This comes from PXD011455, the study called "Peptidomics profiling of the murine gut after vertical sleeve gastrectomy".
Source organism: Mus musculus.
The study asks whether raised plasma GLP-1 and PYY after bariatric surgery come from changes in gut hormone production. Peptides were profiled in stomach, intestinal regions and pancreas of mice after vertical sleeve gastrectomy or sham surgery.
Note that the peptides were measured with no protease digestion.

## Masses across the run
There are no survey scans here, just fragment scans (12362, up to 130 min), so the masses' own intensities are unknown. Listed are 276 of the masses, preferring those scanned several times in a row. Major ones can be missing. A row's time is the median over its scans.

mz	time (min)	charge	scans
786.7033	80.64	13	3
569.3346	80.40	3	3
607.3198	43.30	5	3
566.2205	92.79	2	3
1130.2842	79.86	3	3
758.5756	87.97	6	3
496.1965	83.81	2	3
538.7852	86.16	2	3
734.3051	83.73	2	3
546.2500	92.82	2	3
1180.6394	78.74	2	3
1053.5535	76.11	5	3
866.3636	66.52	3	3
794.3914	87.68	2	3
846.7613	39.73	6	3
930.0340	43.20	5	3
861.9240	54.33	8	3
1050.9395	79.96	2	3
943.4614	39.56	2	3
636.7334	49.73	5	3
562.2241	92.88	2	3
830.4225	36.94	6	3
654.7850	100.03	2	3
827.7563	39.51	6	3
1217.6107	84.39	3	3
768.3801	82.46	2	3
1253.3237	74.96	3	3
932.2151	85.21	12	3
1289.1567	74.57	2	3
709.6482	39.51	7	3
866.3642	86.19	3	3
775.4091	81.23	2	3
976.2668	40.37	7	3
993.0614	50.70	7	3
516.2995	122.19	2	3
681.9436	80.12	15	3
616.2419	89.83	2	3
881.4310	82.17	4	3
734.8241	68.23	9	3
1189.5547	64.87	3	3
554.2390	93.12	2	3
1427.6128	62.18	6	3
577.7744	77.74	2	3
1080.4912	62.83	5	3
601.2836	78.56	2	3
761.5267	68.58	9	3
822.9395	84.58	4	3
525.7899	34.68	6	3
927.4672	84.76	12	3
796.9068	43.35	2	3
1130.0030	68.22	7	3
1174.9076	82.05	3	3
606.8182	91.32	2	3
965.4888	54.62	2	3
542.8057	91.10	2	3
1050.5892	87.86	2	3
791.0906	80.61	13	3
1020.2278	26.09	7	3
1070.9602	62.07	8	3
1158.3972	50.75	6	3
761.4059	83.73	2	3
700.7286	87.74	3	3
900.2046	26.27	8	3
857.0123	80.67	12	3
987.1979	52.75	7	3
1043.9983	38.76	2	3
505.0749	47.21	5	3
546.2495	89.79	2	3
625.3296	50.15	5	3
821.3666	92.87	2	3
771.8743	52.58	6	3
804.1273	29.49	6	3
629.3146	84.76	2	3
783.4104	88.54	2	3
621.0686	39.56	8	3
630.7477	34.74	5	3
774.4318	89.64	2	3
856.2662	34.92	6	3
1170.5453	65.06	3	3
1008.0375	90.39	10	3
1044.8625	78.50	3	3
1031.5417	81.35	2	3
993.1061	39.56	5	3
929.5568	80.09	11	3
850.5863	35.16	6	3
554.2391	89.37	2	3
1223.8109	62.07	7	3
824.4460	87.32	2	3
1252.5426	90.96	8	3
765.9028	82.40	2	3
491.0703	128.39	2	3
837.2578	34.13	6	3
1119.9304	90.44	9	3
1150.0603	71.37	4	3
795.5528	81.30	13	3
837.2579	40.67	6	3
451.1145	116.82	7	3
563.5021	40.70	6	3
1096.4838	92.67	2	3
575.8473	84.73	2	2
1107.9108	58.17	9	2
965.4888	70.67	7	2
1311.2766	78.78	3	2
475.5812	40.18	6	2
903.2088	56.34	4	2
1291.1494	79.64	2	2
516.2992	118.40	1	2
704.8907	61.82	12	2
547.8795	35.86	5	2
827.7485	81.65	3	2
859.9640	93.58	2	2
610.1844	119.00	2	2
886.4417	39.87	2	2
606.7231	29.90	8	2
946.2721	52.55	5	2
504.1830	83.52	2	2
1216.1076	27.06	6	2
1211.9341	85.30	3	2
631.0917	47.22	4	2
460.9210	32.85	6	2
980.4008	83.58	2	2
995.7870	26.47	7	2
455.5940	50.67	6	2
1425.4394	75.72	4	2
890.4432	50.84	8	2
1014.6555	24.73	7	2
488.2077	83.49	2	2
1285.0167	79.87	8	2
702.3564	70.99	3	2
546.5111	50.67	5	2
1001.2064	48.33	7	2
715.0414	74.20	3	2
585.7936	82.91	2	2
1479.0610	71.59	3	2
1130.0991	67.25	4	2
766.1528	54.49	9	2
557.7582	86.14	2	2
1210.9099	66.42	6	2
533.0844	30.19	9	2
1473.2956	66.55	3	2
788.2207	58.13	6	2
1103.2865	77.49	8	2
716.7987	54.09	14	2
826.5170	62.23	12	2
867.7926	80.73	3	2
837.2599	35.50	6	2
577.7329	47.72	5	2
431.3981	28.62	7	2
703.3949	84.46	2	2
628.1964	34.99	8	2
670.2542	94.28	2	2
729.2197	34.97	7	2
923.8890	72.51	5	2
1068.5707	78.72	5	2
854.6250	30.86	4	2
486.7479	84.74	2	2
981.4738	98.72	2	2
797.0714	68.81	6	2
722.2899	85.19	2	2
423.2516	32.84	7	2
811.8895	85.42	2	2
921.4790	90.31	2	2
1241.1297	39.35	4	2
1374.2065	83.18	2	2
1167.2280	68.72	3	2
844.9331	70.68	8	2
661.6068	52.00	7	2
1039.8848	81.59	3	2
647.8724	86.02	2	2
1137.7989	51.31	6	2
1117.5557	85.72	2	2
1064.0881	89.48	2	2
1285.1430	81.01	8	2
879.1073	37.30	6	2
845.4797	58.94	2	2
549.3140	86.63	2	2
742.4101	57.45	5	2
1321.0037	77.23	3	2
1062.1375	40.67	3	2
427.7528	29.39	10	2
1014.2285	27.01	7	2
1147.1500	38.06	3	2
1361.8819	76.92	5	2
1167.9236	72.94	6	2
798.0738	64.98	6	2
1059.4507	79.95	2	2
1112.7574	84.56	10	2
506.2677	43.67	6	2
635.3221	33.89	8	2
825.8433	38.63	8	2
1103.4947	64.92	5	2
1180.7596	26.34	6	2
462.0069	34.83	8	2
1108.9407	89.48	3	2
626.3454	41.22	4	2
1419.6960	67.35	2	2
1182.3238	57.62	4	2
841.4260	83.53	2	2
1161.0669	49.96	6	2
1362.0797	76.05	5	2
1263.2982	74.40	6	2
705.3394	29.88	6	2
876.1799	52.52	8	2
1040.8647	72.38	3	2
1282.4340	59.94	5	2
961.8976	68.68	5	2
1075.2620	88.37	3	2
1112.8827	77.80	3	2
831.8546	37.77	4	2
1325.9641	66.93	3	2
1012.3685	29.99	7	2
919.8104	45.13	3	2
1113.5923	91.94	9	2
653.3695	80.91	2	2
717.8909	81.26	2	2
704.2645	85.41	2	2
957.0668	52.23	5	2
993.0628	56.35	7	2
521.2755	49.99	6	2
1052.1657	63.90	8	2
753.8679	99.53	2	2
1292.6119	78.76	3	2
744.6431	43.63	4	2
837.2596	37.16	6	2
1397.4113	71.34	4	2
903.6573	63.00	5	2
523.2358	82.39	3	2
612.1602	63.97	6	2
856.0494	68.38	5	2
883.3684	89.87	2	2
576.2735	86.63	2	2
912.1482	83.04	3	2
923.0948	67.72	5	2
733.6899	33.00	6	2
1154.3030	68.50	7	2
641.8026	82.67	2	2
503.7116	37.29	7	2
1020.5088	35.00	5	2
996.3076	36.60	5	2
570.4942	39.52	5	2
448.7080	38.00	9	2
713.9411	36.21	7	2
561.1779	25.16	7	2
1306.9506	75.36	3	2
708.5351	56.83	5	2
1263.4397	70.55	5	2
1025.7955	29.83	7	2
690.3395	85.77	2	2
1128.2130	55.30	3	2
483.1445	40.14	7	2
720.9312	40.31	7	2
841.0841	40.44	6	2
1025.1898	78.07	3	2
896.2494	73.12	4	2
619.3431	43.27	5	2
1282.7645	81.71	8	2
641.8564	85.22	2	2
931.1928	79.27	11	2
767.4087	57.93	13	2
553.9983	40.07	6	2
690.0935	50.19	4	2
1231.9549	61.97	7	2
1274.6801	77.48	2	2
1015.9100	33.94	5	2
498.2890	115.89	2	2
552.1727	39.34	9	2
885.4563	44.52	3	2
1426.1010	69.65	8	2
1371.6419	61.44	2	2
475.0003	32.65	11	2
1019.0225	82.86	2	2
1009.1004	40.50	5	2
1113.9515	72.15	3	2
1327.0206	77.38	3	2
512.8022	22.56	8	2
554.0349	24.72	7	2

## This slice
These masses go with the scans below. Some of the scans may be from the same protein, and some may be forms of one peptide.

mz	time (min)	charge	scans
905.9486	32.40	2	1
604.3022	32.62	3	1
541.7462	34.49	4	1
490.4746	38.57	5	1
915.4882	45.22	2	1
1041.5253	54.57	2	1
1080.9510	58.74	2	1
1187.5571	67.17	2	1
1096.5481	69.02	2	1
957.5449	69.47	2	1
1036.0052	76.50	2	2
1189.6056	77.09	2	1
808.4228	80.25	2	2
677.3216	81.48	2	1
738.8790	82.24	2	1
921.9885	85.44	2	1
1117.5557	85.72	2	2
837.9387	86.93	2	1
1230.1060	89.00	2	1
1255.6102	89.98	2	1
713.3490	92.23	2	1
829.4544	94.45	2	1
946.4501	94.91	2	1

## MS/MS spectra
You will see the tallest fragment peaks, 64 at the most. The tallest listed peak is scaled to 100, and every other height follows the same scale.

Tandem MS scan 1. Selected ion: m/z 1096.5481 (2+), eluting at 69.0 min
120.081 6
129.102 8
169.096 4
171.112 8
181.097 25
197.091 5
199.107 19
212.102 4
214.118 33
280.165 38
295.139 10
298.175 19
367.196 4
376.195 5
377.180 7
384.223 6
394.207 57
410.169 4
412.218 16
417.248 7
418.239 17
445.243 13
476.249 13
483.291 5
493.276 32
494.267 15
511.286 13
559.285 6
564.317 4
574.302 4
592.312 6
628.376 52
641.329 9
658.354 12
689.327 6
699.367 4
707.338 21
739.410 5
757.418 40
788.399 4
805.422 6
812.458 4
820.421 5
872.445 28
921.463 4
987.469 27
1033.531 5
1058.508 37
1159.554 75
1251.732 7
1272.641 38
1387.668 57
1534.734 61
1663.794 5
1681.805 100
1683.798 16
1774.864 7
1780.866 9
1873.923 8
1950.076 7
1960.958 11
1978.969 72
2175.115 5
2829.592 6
Plausible peptides:
#1 VNPTVFFDITADDEPLGRVS, 99%
Matched peaks:
m/z 120.08: immonium F
m/z 171.11: int(LG)
m/z 181.10: int(PT-18)
m/z 197.09: b2-17
m/z 199.11: int(PT)
m/z 212.10: int(NP)
m/z 214.12: b2
m/z 280.17: int(PTV-18)
m/z 298.18: int(PTV)
m/z 384.22: a4
m/z 394.21: b4-18
m/z 410.17: int(FFD)
m/z 412.22: b4
m/z 418.24: y4
m/z 445.24: int(PTVF)
m/z 483.29: a5
m/z 493.28: b5-18
m/z 511.29: b5
m/z 592.31: int(PTVFF)
m/z 628.38: y6
m/z 641.33: b6-17
m/z 658.35: b6
m/z 707.34: int(PTVFFD)
m/z 739.41: y7-18
m/z 757.42: y7
m/z 788.40: b7-17
m/z 805.42: b7
m/z 872.45: y8
m/z 987.47: y9
m/z 1033.53: b9
m/z 1058.51: y10
m/z 1159.55: y11
m/z 1272.64: y12
m/z 1387.67: y13
m/z 1534.73: y14
m/z 1663.79: y15-18
m/z 1681.81: y15
m/z 1780.87: y16
m/z 1960.96: y18-18
m/z 1978.97: y18

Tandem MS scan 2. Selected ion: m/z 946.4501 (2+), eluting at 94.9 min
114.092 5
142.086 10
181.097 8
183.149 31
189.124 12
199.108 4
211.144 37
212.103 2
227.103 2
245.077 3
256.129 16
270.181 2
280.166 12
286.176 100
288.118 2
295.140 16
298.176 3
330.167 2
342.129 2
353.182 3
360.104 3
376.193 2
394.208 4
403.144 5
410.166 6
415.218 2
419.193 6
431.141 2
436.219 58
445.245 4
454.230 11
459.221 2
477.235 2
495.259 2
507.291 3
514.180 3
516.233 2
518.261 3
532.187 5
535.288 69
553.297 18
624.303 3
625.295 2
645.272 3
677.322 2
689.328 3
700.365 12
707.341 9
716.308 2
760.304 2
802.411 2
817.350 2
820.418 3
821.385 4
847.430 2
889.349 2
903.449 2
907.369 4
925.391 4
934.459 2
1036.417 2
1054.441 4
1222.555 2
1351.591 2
Plausible peptides:
#1 [+42.0106]-VNPTVFFDITADDEPLG, 99%
Matched peaks:
m/z 114.09: a1
m/z 142.09: b1
m/z 181.10: int(PT-18)
m/z 183.15: int(PL-28)
m/z 189.12: y2
m/z 199.11: int(PT)
m/z 211.14: int(PL)
m/z 212.10: int(NP)
m/z 227.10: int(EP)
m/z 245.08: int(DE)
m/z 256.13: b2
m/z 280.17: int(PTV-18)
m/z 286.18: y3
m/z 288.12: int(TAD)
m/z 298.18: int(PTV)
m/z 330.17: int(DIT)
m/z 342.13: int(DEP)
m/z 353.18: b3
m/z 360.10: int(DDE)
m/z 403.14: int(TADD)
m/z 415.22: y4
m/z 431.14: int(ADDE)
m/z 436.22: b4-18
m/z 445.25: int(PTVF)
m/z 454.23: b4
m/z 477.24: int(FDIT)
m/z 495.26: int(TVFF)
m/z 535.29: b5-18
m/z 553.30: b5
m/z 645.27: y6
m/z 700.37: b6
m/z 707.34: int(PTVFFD)
m/z 716.31: y7
m/z 817.35: y8
m/z 847.43: b7

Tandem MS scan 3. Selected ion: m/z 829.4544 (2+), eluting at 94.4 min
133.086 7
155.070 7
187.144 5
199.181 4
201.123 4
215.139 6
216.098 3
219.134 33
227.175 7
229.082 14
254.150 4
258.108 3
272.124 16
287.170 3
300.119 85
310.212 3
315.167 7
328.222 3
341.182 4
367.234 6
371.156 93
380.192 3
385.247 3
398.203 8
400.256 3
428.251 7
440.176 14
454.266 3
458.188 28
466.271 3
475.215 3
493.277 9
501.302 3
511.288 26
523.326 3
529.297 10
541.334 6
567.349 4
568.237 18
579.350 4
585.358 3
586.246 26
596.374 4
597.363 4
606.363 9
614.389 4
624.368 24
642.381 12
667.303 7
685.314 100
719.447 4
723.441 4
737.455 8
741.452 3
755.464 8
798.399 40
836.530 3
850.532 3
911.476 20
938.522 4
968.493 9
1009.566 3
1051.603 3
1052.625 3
Plausible peptides:
#1 [+42.0106]-ADAASQVLLGSGLTILS, 99%
Matched peaks:
m/z 187.14: int(LT-28)
m/z 199.18: int(LL-28)
m/z 201.12: y2-18
m/z 215.14: int(LT)
m/z 216.10: int(SQ)
m/z 219.13: y2
m/z 227.18: int(LL)
m/z 229.08: b2
m/z 258.11: int(DAA)
m/z 272.12: a3
m/z 300.12: b3
m/z 310.21: int(LTI-18)
m/z 315.17: int(SQV)
m/z 328.22: int(LTI)
m/z 371.16: b4
m/z 385.25: int(GLTI)
m/z 428.25: int(SQVL)
m/z 440.18: b5-18
m/z 458.19: b5
m/z 568.24: b6-18
m/z 585.36: y6-18
m/z 586.25: b6
m/z 667.30: b7-18
m/z 685.31: b7
m/z 798.40: b8
m/z 911.48: b9

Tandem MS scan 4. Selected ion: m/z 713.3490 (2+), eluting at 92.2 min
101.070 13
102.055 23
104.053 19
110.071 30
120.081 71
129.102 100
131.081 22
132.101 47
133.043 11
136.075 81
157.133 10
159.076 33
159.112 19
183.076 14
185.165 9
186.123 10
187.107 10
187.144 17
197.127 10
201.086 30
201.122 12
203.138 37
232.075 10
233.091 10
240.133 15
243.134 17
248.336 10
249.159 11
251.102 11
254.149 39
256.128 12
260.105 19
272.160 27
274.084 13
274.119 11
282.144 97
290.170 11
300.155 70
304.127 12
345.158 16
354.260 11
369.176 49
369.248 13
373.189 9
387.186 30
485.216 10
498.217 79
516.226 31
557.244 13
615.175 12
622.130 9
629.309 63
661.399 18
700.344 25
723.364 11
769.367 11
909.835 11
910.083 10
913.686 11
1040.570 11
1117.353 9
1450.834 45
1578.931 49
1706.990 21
Plausible peptides:
#1 [+42.0106]-ASVSELAC[+57.0215]IYSAL, 99%
Matched peaks:
m/z 102.06: immonium E
m/z 131.08: int(SA-28)
m/z 132.10: y1
m/z 133.04: immonium C(cam)
m/z 136.08: immonium Y
m/z 159.08: int(SA)
m/z 159.11: int(SV-28)
m/z 183.08: b2-18
m/z 187.11: int(SV)
m/z 201.09: b2
m/z 203.14: y2
m/z 232.08: int(AC[+57.0215])
m/z 233.09: int(YS-18)
m/z 243.13: int(EL)
m/z 251.10: int(YS)
m/z 272.16: a3
m/z 274.12: int(C[+57.0215]I)
m/z 282.14: b3-18
m/z 290.17: y3
m/z 300.16: b3
m/z 345.16: int(LAC[+57.0215])
m/z 369.18: b4-18
m/z 387.19: b4
m/z 498.22: b5-18
m/z 516.23: b5
m/z 629.31: b6
m/z 700.34: b7

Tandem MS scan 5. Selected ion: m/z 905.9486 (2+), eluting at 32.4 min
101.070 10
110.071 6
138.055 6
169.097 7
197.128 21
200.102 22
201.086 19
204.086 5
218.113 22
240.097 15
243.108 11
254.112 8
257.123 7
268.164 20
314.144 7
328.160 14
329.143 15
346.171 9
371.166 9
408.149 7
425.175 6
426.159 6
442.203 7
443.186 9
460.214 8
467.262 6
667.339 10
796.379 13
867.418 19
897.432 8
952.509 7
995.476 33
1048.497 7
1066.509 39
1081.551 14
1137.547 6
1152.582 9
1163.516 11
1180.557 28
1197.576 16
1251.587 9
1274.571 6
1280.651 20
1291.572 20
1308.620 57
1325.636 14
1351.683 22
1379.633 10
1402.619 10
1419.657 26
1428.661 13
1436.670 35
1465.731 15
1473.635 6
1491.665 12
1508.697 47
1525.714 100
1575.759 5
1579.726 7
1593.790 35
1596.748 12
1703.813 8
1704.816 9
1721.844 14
Plausible peptides:
#1 LTAPPGSKEAEAQANQQA, 99%
Matched peaks:
m/z 101.07: immonium Q
m/z 169.10: int(AP)
m/z 197.13: b2-18
m/z 200.10: y2-18
m/z 201.09: y2-17
m/z 218.11: y2
m/z 243.11: int(NQ)
m/z 257.12: int(QQ)
m/z 268.16: b3-18
m/z 314.14: int(QAN)
m/z 328.16: y3-18
m/z 329.14: y3-17
m/z 346.17: y3
m/z 371.17: int(NQQ)
m/z 442.20: y4-18
m/z 443.19: y4-17
m/z 460.21: y4
m/z 467.26: int(PPGSK)
m/z 667.34: b14-18^2+
m/z 897.43: precursor-17^2+
m/z 952.51: b10
m/z 1081.55: b11
m/z 1152.58: b12
m/z 1280.65: b13
m/z 1351.68: b14
m/z 1428.66: y14
m/z 1465.73: b15
m/z 1508.70: y15-17
m/z 1525.71: y15
m/z 1575.76: b16-18
m/z 1579.73: y16-17
m/z 1593.79: b16
m/z 1596.75: y16
m/z 1703.81: b17-18
m/z 1704.82: b17-17
m/z 1721.84: b17

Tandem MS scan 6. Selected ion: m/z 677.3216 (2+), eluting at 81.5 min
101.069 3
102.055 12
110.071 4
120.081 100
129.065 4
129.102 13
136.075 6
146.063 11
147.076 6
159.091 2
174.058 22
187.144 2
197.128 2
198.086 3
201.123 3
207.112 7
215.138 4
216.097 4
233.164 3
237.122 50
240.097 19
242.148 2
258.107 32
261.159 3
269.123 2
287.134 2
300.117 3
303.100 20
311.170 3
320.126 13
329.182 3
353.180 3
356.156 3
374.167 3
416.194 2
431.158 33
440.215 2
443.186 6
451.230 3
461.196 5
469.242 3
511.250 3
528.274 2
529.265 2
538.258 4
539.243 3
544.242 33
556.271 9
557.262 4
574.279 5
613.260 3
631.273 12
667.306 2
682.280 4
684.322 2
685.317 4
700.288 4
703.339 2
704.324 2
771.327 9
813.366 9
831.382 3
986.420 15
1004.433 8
Plausible peptides:
#1 [+42.0106]-MEQLSSANTLFA, 99%
Matched peaks:
m/z 102.06: immonium E
m/z 120.08: immonium F
m/z 146.06: a1
m/z 174.06: b1
m/z 187.14: int(TL-28)
m/z 197.13: int(TL-18)
m/z 198.09: int(NT-18)
m/z 201.12: int(LS)
m/z 215.14: int(TL)
m/z 216.10: int(NT)
m/z 233.16: int(LF-28)
m/z 237.12: y2
m/z 240.10: int(EQ-18)
m/z 242.15: int(QL)
m/z 258.11: int(EQ)
m/z 261.16: int(LF)
m/z 269.12: int(ANT-18)
m/z 287.13: int(ANT)
m/z 303.10: b2
m/z 311.17: int(QLS-18)
m/z 329.18: int(QLS)
m/z 374.17: int(SANT)
m/z 431.16: b3
m/z 544.24: b4
m/z 613.26: b5-18
m/z 631.27: b5
m/z 700.29: b6-18
m/z 771.33: b7-18
m/z 986.42: b9-18
m/z 1004.43: b9

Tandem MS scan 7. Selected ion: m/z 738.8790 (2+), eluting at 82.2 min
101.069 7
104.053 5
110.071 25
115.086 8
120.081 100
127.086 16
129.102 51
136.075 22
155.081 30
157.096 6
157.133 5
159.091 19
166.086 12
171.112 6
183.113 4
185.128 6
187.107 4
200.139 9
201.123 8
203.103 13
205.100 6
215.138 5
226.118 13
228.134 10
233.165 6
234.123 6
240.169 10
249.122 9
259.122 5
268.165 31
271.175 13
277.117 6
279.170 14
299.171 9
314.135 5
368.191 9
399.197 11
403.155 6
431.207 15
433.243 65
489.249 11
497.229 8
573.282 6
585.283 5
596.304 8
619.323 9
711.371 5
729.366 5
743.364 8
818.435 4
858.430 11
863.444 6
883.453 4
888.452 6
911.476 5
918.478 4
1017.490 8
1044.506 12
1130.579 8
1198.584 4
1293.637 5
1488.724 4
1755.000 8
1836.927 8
Plausible peptides:
#1 AAGVSVEPFWPGLF, 99%
Matched peaks:
m/z 115.09: a2
m/z 120.08: immonium F
m/z 159.09: immonium W
m/z 166.09: y1
m/z 228.13: int(AGV)
m/z 268.17: int(PGL)
m/z 271.18: a4
m/z 279.17: y2
m/z 299.17: b4
m/z 368.19: b5-18
m/z 431.21: int(PFW)
m/z 433.24: y4
m/z 585.28: int(PFWPG)
m/z 596.30: b7-18
m/z 619.32: y5
m/z 711.37: b8
m/z 858.43: b9
m/z 863.44: y7
m/z 1044.51: b10
m/z 1198.58: b12

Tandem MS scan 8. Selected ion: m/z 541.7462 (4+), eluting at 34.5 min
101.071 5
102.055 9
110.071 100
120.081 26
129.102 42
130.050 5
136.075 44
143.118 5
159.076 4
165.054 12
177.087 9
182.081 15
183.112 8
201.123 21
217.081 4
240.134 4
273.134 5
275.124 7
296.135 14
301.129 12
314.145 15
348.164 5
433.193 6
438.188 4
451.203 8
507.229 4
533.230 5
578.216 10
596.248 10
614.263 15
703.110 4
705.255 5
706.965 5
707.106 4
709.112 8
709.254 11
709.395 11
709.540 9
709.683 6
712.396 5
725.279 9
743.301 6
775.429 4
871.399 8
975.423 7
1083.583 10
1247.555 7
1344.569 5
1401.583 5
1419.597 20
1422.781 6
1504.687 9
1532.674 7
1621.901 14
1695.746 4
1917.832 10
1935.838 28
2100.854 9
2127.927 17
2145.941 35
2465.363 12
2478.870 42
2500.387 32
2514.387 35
Plausible peptides:
#1 EVHDDFLHYHSGIYHHTG, 90%
Matched peaks:
m/z 102.06: a1
m/z 110.07: immonium H
m/z 120.08: immonium F
m/z 136.08: immonium Y
m/z 159.08: y2-18
m/z 177.09: y2
m/z 201.12: a2
m/z 273.13: int(HY-28)
m/z 275.12: int(HH)
m/z 296.14: y3-18
m/z 301.13: int(HY)
m/z 314.15: y3
m/z 348.16: b3-18
m/z 433.19: y4-18
m/z 438.19: int(HYH)
m/z 451.20: y4
m/z 578.22: b5-18
m/z 596.25: y5-18
m/z 614.26: y5
m/z 725.28: b6-18
m/z 743.30: b6
m/z 871.40: y8
m/z 975.42: b8-18
m/z 1419.60: b12-18
m/z 1532.67: b13-18
m/z 1695.75: b14-18
m/z 1917.83: y16-18
m/z 1935.84: y16

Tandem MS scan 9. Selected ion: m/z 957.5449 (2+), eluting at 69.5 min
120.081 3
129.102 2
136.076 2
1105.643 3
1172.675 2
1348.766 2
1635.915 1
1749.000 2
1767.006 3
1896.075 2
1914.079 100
Plausible peptides:
#1 [+42.0106]-AAARASLGRILPESSILF, 60%
#2 something else, 40%
Matched peaks:
m/z 120.08: immonium F
m/z 1105.64: b11-17
m/z 1348.77: b13
m/z 1635.92: b16
m/z 1749.00: b17
m/z 1914.08: precursor

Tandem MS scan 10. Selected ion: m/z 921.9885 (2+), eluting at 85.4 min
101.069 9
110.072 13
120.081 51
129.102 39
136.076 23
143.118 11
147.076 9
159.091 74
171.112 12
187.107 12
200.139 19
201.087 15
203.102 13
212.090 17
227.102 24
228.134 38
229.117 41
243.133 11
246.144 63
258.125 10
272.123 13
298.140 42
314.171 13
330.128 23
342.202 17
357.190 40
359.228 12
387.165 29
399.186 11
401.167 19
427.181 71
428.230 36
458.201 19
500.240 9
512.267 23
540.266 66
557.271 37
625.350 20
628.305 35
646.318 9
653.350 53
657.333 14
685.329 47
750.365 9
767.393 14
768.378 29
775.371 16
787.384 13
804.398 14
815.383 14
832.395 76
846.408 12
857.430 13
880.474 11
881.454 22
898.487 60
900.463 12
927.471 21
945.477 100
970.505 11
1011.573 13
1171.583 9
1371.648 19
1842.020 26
Plausible peptides:
#1 AVWAEAGFLPEAELLNL, 99%
Matched peaks:
m/z 120.08: immonium F
m/z 143.12: a2
m/z 159.09: immonium W
m/z 171.11: b2
m/z 201.09: int(AE)
m/z 227.10: int(PE)
m/z 228.13: y2-18
m/z 229.12: y2-17
m/z 243.13: int(EL)
m/z 246.14: y2
m/z 258.13: int(WA)
m/z 272.12: int(AEA)
m/z 298.14: int(PEA)
m/z 314.17: int(AEL)
m/z 330.13: int(EAE)
m/z 342.20: y3-17
m/z 357.19: b3
m/z 359.23: y3
m/z 387.17: int(WAE)
m/z 427.18: int(PEAE)
m/z 428.23: b4
m/z 458.20: int(WAEA)
m/z 540.27: int(PEAEL)
m/z 557.27: b5
m/z 628.31: b6
m/z 653.35: int(PEAELL)
m/z 657.33: a7
m/z 685.33: b7
m/z 804.40: a8
m/z 832.40: b8
m/z 880.47: y8-18
m/z 881.45: y8-17
m/z 898.49: y8
m/z 927.47: b9-18
m/z 945.48: b9
m/z 1011.57: y9
m/z 1171.58: b11
m/z 1371.65: b13

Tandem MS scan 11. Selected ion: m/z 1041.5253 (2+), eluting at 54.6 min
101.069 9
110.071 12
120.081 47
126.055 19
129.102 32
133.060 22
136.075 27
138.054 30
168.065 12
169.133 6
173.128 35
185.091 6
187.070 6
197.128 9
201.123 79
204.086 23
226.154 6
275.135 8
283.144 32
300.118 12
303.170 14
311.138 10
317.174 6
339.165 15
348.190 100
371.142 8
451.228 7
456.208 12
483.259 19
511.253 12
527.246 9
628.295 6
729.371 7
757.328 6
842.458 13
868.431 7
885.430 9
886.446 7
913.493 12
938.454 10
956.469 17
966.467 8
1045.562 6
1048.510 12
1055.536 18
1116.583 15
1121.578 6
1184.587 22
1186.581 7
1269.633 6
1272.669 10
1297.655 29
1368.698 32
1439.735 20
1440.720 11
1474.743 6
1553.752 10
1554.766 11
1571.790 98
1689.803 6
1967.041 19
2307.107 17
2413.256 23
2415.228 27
Plausible peptides:
#1 TVFYPSDGVATEKAVELAAN, 90%
Matched peaks:
m/z 120.08: immonium F
m/z 133.06: y1
m/z 136.08: immonium Y
m/z 173.13: a2
m/z 185.09: int(PS)
m/z 187.07: y2-17
m/z 201.12: b2
m/z 275.14: y3
m/z 283.14: int(FY-28)
m/z 300.12: int(PSD)
m/z 311.14: int(FY)
m/z 348.19: b3
m/z 456.21: int(PSDGV)
m/z 483.26: a4
m/z 511.25: b4
m/z 527.25: int(PSDGVA)
m/z 938.45: a9
m/z 966.47: b9
m/z 1045.56: y10
m/z 1116.58: y11
m/z 1272.67: y13
m/z 1474.74: y15
m/z 1553.75: y16-18
m/z 1554.77: y16-17
m/z 1571.79: y16

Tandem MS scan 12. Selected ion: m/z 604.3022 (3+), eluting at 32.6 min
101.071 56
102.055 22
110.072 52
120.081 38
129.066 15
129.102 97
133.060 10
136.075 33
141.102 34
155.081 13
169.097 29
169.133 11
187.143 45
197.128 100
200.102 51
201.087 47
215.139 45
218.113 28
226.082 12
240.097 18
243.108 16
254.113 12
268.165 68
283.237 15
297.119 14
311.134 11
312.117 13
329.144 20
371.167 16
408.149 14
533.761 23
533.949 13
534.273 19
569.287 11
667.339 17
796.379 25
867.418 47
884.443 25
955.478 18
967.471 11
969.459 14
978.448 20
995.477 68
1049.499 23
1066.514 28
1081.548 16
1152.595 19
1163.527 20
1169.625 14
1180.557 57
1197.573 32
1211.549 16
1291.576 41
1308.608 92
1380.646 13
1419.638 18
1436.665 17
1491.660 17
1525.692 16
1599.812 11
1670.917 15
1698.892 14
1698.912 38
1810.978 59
The same neutral mass as scan 5, at another charge and at about the same time. Shared peaks include that scan's b11, b12 and y2.
Plausible peptides:
#1 LTAPPGSKEAEAQANQQA, 60%
#2 something else, 40%
Matched peaks:
m/z 101.07: immonium Q
m/z 102.06: immonium E
m/z 187.14: a2
m/z 197.13: b2-18
m/z 200.10: y2-18
m/z 201.09: y2-17
m/z 215.14: b2
m/z 218.11: y2
m/z 268.17: b3-18
m/z 329.14: y3-17
m/z 371.17: int(NQQ)
m/z 667.34: b14-18^2+
m/z 1081.55: b11
m/z 1152.60: b12

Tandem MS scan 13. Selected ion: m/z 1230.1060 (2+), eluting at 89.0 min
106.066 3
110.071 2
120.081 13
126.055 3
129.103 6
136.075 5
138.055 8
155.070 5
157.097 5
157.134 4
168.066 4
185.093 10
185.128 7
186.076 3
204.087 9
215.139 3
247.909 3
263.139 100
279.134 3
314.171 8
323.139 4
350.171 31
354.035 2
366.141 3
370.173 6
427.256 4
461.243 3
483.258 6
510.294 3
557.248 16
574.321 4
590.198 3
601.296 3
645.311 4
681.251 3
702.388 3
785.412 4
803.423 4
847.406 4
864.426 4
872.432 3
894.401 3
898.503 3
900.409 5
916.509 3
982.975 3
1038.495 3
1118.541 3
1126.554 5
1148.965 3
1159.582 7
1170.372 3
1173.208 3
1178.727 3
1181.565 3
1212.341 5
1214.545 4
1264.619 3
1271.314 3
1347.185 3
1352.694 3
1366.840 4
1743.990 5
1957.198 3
Plausible peptides:
#1 ALELFQTLNESSPTGNIFFSPF, 99%
Matched peaks:
m/z 120.08: immonium F
m/z 157.10: int(SP-28)
m/z 157.13: a2
m/z 185.09: int(SP)
m/z 185.13: b2
m/z 215.14: int(TL)
m/z 263.14: y2
m/z 314.17: b3
m/z 350.17: y3
m/z 370.17: int(PTGN)
m/z 427.26: b4
m/z 483.26: int(PTGNI)
m/z 574.32: b5
m/z 702.39: b6
m/z 785.41: b7-18
m/z 803.42: b7
m/z 898.50: b8-18
m/z 916.51: b8
m/z 1126.55: y10
m/z 1159.58: b10

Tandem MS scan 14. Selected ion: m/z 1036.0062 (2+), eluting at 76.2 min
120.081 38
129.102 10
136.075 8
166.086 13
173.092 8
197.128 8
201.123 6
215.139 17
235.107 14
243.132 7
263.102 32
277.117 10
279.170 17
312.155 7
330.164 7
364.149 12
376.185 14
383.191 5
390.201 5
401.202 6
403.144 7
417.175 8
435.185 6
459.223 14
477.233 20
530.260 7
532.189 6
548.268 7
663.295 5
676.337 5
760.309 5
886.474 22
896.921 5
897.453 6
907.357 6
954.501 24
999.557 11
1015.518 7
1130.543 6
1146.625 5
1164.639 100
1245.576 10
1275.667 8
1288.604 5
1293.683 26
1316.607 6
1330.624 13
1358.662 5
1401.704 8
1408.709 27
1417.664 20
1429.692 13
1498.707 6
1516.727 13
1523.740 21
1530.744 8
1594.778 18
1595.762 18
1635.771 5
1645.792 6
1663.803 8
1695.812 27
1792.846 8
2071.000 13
Plausible peptides:
#1 FDITADDEPLGRVSFELF, 99%
Matched peaks:
m/z 120.08: immonium F
m/z 166.09: y1
m/z 173.09: int(TA)
m/z 197.13: int(IT-18)
m/z 215.14: int(IT)
m/z 235.11: a2
m/z 243.13: int(EL)
m/z 263.10: b2
m/z 277.12: int(FE)
m/z 279.17: y2
m/z 312.16: int(DIT-18)
m/z 330.16: int(DIT)
m/z 364.15: int(SFE)
m/z 376.19: b3
m/z 390.20: y3-18
m/z 401.20: int(DITA)
m/z 403.14: int(TADD)
m/z 459.22: b4-18
m/z 477.23: b4
m/z 530.26: b5-18
m/z 548.27: b5
m/z 663.30: b6
m/z 760.31: b7-18
m/z 896.92: b16^2+
m/z 907.36: b8
m/z 954.50: y8
m/z 1146.63: y10-18
m/z 1164.64: y10
m/z 1275.67: y11-18
m/z 1293.68: y11
m/z 1330.62: b12
m/z 1401.70: a13
m/z 1408.71: y12
m/z 1429.69: b13
m/z 1498.71: b14-18
m/z 1516.73: b14
m/z 1523.74: y13
m/z 1594.78: y14
m/z 1645.79: b15-18
m/z 1663.80: b15
m/z 1695.81: y15
m/z 1792.85: b16
m/z 2071.00: precursor

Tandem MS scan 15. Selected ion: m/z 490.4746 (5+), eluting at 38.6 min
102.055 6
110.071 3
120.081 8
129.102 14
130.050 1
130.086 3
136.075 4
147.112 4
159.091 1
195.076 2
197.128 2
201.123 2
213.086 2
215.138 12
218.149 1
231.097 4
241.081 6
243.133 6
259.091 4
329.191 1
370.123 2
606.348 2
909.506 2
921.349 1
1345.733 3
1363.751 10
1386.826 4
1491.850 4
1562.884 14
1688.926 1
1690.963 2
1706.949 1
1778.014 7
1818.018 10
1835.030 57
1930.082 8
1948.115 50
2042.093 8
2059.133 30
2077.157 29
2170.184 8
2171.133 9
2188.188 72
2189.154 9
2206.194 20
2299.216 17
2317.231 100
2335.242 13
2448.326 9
Plausible peptides:
#1 IEEELGSKAKFAGRSFRNPLAK, 99%
Matched peaks:
m/z 102.06: immonium E
m/z 120.08: immonium F
m/z 129.10: y1-18
m/z 130.09: y1-17
m/z 147.11: y1
m/z 201.12: y2-17
m/z 215.14: a2
m/z 218.15: y2
m/z 231.10: int(EE-28)
m/z 241.08: int(EE-18)
m/z 243.13: b2
m/z 259.09: int(EE)
m/z 909.51: y17-17^2+
m/z 1345.73: y12-18
m/z 1363.75: y12
m/z 1491.85: y13
m/z 1562.88: y14
m/z 1778.01: y16
m/z 1818.02: y17-17
m/z 1835.03: y17
m/z 1948.12: y18
m/z 2059.13: y19-18
m/z 2077.16: y19
m/z 2188.19: y20-18
m/z 2189.15: y20-17
m/z 2206.19: y20
m/z 2317.23: y21-18
m/z 2335.24: y21
m/z 2448.33: precursor

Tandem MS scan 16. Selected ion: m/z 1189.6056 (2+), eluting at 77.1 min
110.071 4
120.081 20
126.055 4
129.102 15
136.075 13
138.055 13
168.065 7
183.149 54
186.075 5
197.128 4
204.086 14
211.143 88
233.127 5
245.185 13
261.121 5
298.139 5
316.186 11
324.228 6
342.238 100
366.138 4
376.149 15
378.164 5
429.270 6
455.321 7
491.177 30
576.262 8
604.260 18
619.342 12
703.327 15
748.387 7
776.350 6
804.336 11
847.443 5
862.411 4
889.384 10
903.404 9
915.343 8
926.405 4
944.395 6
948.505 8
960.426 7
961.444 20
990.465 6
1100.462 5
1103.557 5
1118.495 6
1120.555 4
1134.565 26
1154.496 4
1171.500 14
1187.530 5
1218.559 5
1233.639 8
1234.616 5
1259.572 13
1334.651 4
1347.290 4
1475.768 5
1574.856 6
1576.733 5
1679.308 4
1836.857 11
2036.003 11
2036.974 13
Plausible peptides:
#1 AEPYDDIVGETVEKTEFIPLL, 90%
Matched peaks:
m/z 120.08: immonium F
m/z 136.08: immonium Y
m/z 245.19: y2
m/z 298.14: b3
m/z 324.23: y3-18
m/z 342.24: y3
m/z 376.15: int(PYD)
m/z 378.16: int(TEF)
m/z 455.32: y4
m/z 491.18: int(PYDD)
m/z 604.26: int(PYDDI)
m/z 703.33: int(PYDDIV)
m/z 804.34: b7
m/z 903.40: b8
m/z 960.43: b9
m/z 1574.86: y14
m/z 2036.97: b18

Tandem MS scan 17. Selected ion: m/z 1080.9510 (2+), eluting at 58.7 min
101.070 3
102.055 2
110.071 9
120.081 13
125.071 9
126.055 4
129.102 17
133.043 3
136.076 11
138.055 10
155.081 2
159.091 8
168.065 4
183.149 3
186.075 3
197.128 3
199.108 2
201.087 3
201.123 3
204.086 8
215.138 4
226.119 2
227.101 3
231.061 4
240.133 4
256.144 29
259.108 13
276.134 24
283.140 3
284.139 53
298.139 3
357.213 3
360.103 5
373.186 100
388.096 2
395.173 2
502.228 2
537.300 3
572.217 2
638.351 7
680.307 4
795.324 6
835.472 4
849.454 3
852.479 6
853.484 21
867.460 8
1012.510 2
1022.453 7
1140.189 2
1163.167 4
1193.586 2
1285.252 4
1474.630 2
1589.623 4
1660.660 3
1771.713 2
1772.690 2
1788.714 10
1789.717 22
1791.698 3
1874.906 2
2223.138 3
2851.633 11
Plausible peptides:
#1 KEVC[+57.0215]YDNLGC[+57.0215]FSDAEPWA, 90%
Matched peaks:
m/z 102.06: immonium E
m/z 120.08: immonium F
m/z 133.04: immonium C(cam)
m/z 136.08: immonium Y
m/z 159.09: immonium W
m/z 240.13: b2-18
m/z 276.13: y2
m/z 298.14: int(AEP)
m/z 357.21: b3
m/z 373.19: y3
m/z 502.23: y4
m/z 680.31: b5
m/z 795.32: b6
m/z 1022.45: b8
m/z 1788.71: b15

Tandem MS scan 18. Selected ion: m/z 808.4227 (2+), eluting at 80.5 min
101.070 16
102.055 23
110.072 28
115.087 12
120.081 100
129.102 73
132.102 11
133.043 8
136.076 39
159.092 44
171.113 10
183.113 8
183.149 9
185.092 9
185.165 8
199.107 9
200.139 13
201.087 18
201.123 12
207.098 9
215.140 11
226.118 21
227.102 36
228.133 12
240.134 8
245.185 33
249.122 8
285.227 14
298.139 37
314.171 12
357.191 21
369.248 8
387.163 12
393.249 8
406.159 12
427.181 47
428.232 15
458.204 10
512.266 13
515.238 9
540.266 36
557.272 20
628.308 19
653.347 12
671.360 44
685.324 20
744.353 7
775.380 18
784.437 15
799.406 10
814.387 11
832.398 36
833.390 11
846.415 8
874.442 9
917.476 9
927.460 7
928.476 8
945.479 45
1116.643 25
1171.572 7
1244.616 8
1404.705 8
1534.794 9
Compared with scan 10, the neutral mass is about 227.13 Da lighter. The peaks in common include that scan's b3, b4, b5, b6, b7, b8, b9 and b11. Moved by the same mass: scan 10's y8 to 671.36 (y6 here), y9 to 784.44 (y7 here).
Plausible peptides:
#1 AVWAEAGFLPEAELL, 99%
Matched peaks:
m/z 102.06: immonium E
m/z 120.08: immonium F
m/z 132.10: y1
m/z 159.09: immonium W
m/z 171.11: b2
m/z 245.19: y2
m/z 298.14: int(PEA)
m/z 314.17: int(AEL)
m/z 357.19: b3
m/z 387.16: int(WAE)
m/z 427.18: int(PEAE)
m/z 428.23: b4
m/z 458.20: int(WAEA)
m/z 540.27: int(PEAEL)
m/z 557.27: b5
m/z 628.31: b6
m/z 653.35: y6-18
m/z 671.36: y6
m/z 685.32: b7
m/z 784.44: y7
m/z 799.41: precursor-18^2+
m/z 814.39: b8-18
m/z 832.40: b8
m/z 927.46: b9-18
m/z 945.48: b9
m/z 1171.57: b11

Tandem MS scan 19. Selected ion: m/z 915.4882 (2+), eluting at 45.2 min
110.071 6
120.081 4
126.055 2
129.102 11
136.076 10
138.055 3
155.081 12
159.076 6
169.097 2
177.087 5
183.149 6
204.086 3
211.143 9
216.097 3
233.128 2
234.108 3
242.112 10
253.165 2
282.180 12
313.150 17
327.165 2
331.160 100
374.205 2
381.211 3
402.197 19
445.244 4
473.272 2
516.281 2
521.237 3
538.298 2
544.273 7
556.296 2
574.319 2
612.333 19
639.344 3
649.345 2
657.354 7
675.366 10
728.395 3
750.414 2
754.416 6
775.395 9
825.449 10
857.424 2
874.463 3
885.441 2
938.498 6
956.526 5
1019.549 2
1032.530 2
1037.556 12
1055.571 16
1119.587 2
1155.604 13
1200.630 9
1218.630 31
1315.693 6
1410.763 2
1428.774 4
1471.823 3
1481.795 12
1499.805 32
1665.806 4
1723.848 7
Plausible peptides:
#1 VSSAKTTPPSVYPLAPGSA, 99%
Matched peaks:
m/z 136.08: immonium Y
m/z 155.08: int(PG)
m/z 159.08: y2-18
m/z 169.10: b2-18
m/z 177.09: y2
m/z 183.15: int(PL-28)
m/z 211.14: int(PL)
m/z 216.10: y3-18
m/z 234.11: y3
m/z 242.11: int(PGS)
m/z 282.18: int(PLA)
m/z 313.15: y4-18
m/z 327.17: b4-18
m/z 331.16: y4
m/z 374.21: int(YPL)
m/z 381.21: int(PPSV)
m/z 402.20: y5
m/z 445.24: int(YPLA)
m/z 473.27: b5
m/z 544.27: int(PPSVY)
m/z 574.32: b6
m/z 612.33: y7
m/z 649.35: b13-18^2+
m/z 657.35: b7-18
m/z 675.37: b7
m/z 750.41: b15^2+
m/z 754.42: b8-18
m/z 775.40: y8
m/z 874.46: y9
m/z 938.50: b10-18
m/z 1037.56: b11-18
m/z 1055.57: b11
m/z 1155.60: y12
m/z 1200.63: b12-18
m/z 1218.63: b12
m/z 1315.69: b13
m/z 1410.76: b14-18
m/z 1428.77: b14
m/z 1481.80: b15-18
m/z 1499.81: b15

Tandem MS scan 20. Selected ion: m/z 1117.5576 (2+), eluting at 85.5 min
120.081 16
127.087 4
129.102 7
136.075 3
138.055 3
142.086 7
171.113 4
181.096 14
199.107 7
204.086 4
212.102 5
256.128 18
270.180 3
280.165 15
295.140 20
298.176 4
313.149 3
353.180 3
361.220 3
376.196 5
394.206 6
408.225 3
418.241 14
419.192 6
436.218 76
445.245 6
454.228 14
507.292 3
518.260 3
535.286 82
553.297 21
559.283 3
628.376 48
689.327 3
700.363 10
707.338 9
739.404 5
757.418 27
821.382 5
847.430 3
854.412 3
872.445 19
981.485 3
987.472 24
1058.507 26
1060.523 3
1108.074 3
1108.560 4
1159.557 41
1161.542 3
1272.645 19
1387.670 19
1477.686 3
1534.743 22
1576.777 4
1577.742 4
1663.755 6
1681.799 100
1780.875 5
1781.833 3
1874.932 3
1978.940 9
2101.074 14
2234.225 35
Compared with scan 1, this peptide measures about 42.02 Da heavier. Shared peaks include that scan's y9, y10, y11, y12, y13, y14, y15 and y16. Shifted by that mass: scan 1's b4 to 454.23, b5 to 553.30, b6 to 700.36, b7 to 847.43.
Plausible peptides:
#1 [+42.0106]-VNPTVFFDITADDEPLGRVS, 99%
Matched peaks:
m/z 120.08: immonium F
m/z 142.09: b1
m/z 171.11: int(LG)
m/z 181.10: int(PT-18)
m/z 199.11: int(PT)
m/z 212.10: int(NP)
m/z 256.13: b2
m/z 280.17: int(PTV-18)
m/z 295.14: int(NPT-18)
m/z 298.18: int(PTV)
m/z 313.15: int(NPT)
m/z 353.18: b3
m/z 361.22: y3
m/z 418.24: y4
m/z 436.22: b4-18
m/z 445.25: int(PTVF)
m/z 454.23: b4
m/z 535.29: b5-18
m/z 553.30: b5
m/z 628.38: y6
m/z 700.36: b6
m/z 707.34: int(PTVFFD)
m/z 739.40: y7-18
m/z 757.42: y7
m/z 847.43: b7
m/z 872.45: y8
m/z 981.49: y18-17^2+
m/z 987.47: y9
m/z 1058.51: y10
m/z 1159.56: y11
m/z 1272.65: y12
m/z 1387.67: y13
m/z 1477.69: b13
m/z 1534.74: y14
m/z 1681.80: y15
m/z 1780.88: y16

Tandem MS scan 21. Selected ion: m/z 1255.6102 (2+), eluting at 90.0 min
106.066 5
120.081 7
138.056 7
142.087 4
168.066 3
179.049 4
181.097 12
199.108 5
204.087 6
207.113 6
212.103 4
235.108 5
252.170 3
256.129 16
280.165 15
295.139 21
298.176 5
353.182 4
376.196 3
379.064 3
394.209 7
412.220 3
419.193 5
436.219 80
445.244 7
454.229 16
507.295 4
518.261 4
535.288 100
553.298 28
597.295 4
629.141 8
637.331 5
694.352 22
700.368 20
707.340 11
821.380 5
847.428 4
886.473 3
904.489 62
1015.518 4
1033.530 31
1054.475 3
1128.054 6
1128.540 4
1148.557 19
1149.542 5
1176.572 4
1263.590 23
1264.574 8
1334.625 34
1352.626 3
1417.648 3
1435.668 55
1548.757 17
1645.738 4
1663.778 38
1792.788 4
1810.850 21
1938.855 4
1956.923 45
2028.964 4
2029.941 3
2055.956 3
Compared with scan 20, the neutral mass is about 276.11 Da heavier. The peaks in common include that scan's b1, b2, b3, b4, b5, b6 and b7. Moved by the same mass: scan 20's y3 to 637.33 (y5 here), y4 to 694.35 (y6 here), y6 to 904.49 (y8 here), y7 to 1033.53 (y9 here), y8 to 1148.56 (y10 here).
Plausible peptides:
#1 [+42.0106]-VNPTVFFDITADDEPLGRVSFE, 99%
Matched peaks:
m/z 120.08: immonium F
m/z 142.09: b1
m/z 181.10: int(PT-18)
m/z 199.11: int(PT)
m/z 207.11: int(SF-28)
m/z 212.10: int(NP)
m/z 235.11: int(SF)
m/z 256.13: b2
m/z 280.17: int(PTV-18)
m/z 298.18: int(PTV)
m/z 353.18: b3
m/z 412.22: int(NPTV)
m/z 436.22: b4-18
m/z 445.24: int(PTVF)
m/z 454.23: b4
m/z 535.29: b5-18
m/z 553.30: b5
m/z 637.33: y5
m/z 694.35: y6
m/z 700.37: b6
m/z 707.34: int(PTVFFD)
m/z 847.43: b7
m/z 886.47: y8-18
m/z 904.49: y8
m/z 1015.52: y9-18
m/z 1033.53: y9
m/z 1128.05: y20^2+
m/z 1148.56: y10
m/z 1263.59: y11
m/z 1334.63: y12
m/z 1417.65: y13-18
m/z 1435.67: y13
m/z 1548.76: y14
m/z 1663.78: y15
m/z 1810.85: y16

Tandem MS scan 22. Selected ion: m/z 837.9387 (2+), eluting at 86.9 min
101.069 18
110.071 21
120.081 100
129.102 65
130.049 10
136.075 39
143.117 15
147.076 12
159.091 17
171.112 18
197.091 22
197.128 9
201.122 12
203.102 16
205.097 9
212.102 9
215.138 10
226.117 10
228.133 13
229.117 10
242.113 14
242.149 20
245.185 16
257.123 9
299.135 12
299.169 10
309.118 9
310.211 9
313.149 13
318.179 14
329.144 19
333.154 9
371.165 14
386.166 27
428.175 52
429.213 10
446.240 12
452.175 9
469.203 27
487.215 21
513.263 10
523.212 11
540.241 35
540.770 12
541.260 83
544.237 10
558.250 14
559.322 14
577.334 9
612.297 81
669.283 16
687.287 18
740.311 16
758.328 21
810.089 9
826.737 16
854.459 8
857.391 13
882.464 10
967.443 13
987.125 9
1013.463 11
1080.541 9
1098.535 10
Plausible peptides:
#1 [+42.0106]-TANGTAEAVQIQFGLI, 99%
Matched peaks:
m/z 101.07: immonium Q
m/z 120.08: immonium F
m/z 197.09: b2-18
m/z 245.19: y2
m/z 299.17: int(AVQ)
m/z 318.18: int(FGL)
m/z 329.14: b3
m/z 333.15: int(QFG)
m/z 386.17: b4
m/z 446.24: int(IQFG)
m/z 469.20: b5-18
m/z 487.22: b5
m/z 540.24: b6-18
m/z 558.25: b6
m/z 577.33: y5
m/z 669.28: b7-18
m/z 687.29: b7
m/z 740.31: b8-18
m/z 758.33: b8
m/z 857.39: b9
m/z 967.44: b10-18
m/z 1080.54: b11-18
m/z 1098.54: b11

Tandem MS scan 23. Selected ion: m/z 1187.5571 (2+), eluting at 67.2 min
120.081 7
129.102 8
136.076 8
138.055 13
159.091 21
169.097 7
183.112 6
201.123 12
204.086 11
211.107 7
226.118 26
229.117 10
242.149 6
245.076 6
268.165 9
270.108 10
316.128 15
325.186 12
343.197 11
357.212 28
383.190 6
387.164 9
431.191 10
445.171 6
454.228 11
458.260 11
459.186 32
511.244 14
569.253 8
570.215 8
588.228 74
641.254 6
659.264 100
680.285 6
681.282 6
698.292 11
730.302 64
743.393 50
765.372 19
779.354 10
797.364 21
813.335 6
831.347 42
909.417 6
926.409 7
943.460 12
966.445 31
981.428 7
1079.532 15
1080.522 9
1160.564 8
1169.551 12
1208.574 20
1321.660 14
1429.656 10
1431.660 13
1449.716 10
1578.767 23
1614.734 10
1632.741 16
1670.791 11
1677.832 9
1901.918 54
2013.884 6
Plausible peptides:
#1 KDITFHSNHQIC[+57.0215]RMNTRDT, 90%
Matched peaks:
m/z 120.08: immonium F
m/z 226.12: b2-18
m/z 357.21: b3
m/z 458.26: b4
m/z 943.46: b8
m/z 1080.52: b9
m/z 1208.57: b10
m/z 1321.66: b11
m/z 1431.66: y11
m/z 1614.73: y13-18
m/z 1632.74: y13

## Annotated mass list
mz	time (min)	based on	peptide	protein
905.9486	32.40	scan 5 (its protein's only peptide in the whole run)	LTAPPGSKEAEAQANQQA	Sh3bgrl (rests on one peptide)
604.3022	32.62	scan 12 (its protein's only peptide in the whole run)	LTAPPGSKEAEAQANQQA (uncertain)	Sh3bgrl, if the peptide is right (rests on one peptide)
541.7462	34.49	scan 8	EVHDDFLHYHSGIYHHTG	Ctsc
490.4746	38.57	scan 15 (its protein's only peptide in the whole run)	IEEELGSKAKFAGRSFRNPLAK	Eno1 (rests on one peptide)
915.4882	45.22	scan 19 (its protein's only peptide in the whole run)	VSSAKTTPPSVYPLAPGSA	Anti-H5N1 hemagglutinin monoclonal anitbody H5M9 heavy chain (U5LP42) (rests on one peptide)
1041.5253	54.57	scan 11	TVFYPSDGVATEKAVELAAN	Tkt
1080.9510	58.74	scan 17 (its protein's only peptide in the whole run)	KEVC[+57.0215]YDNLGC[+57.0215]FSDAEPWA	Pnliprp1 (rests on one peptide)
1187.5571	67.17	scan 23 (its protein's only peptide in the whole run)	KDITFHSNHQIC[+57.0215]RMNTRDT	Zfp938 (rests on one peptide)
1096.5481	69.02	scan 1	VNPTVFFDITADDEPLGRVS	Ppia
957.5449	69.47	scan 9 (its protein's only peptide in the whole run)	[+42.0106]-AAARASLGRILPESSILF (uncertain)	Isoc2a, if the peptide is right (rests on one peptide)
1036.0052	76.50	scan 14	FDITADDEPLGRVSFELF	Ppia
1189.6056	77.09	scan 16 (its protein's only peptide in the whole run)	AEPYDDIVGETVEKTEFIPLL	Map4 (rests on one peptide)
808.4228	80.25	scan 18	AVWAEAGFLPEAELL	Tkt
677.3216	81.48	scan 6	[+42.0106]-MEQLSSANTLFA	Serpinb1a
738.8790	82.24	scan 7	AAGVSVEPFWPGLF	Rplp1
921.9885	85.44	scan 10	AVWAEAGFLPEAELLNL	Tkt
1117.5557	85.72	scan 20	[+42.0106]-VNPTVFFDITADDEPLGRVS	Ppia
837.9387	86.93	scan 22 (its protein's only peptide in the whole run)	[+42.0106]-TANGTAEAVQIQFGLI	Fscn1 (rests on one peptide)
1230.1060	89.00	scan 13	ALELFQTLNESSPTGNIFFSPF	Serpinb1a
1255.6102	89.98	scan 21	[+42.0106]-VNPTVFFDITADDEPLGRVSFE	Ppia
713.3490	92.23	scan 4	[+42.0106]-ASVSELAC[+57.0215]IYSAL	Rplp1
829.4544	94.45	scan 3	[+42.0106]-ADAASQVLLGSGLTILS	Mtch2
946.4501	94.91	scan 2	[+42.0106]-VNPTVFFDITADDEPLG	Ppia

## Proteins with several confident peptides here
- Scans 1, 2, 14, 20 and 21: 4 peptides of Peptidyl-prolyl cis-trans isomerase A (Ppia, P17742). These scans cover residues 2-25 of its 164 residues.
- Scans 4 and 7: 2 peptides of Large ribosomal subunit protein P1 (Rplp1, P47955). These scans cover residues 2-14 and 34-47 of its 114 residues.
- Scans 6 and 13: 2 peptides of Leukocyte elastase inhibitor A (Serpinb1a, Q9D154). These scans cover residues 1-33 of its 379 residues.
- Scans 10, 11 and 18: 3 peptides of Transketolase (Tkt, P40142). These scans cover residues 84-100 and 444-463 of its 623 residues.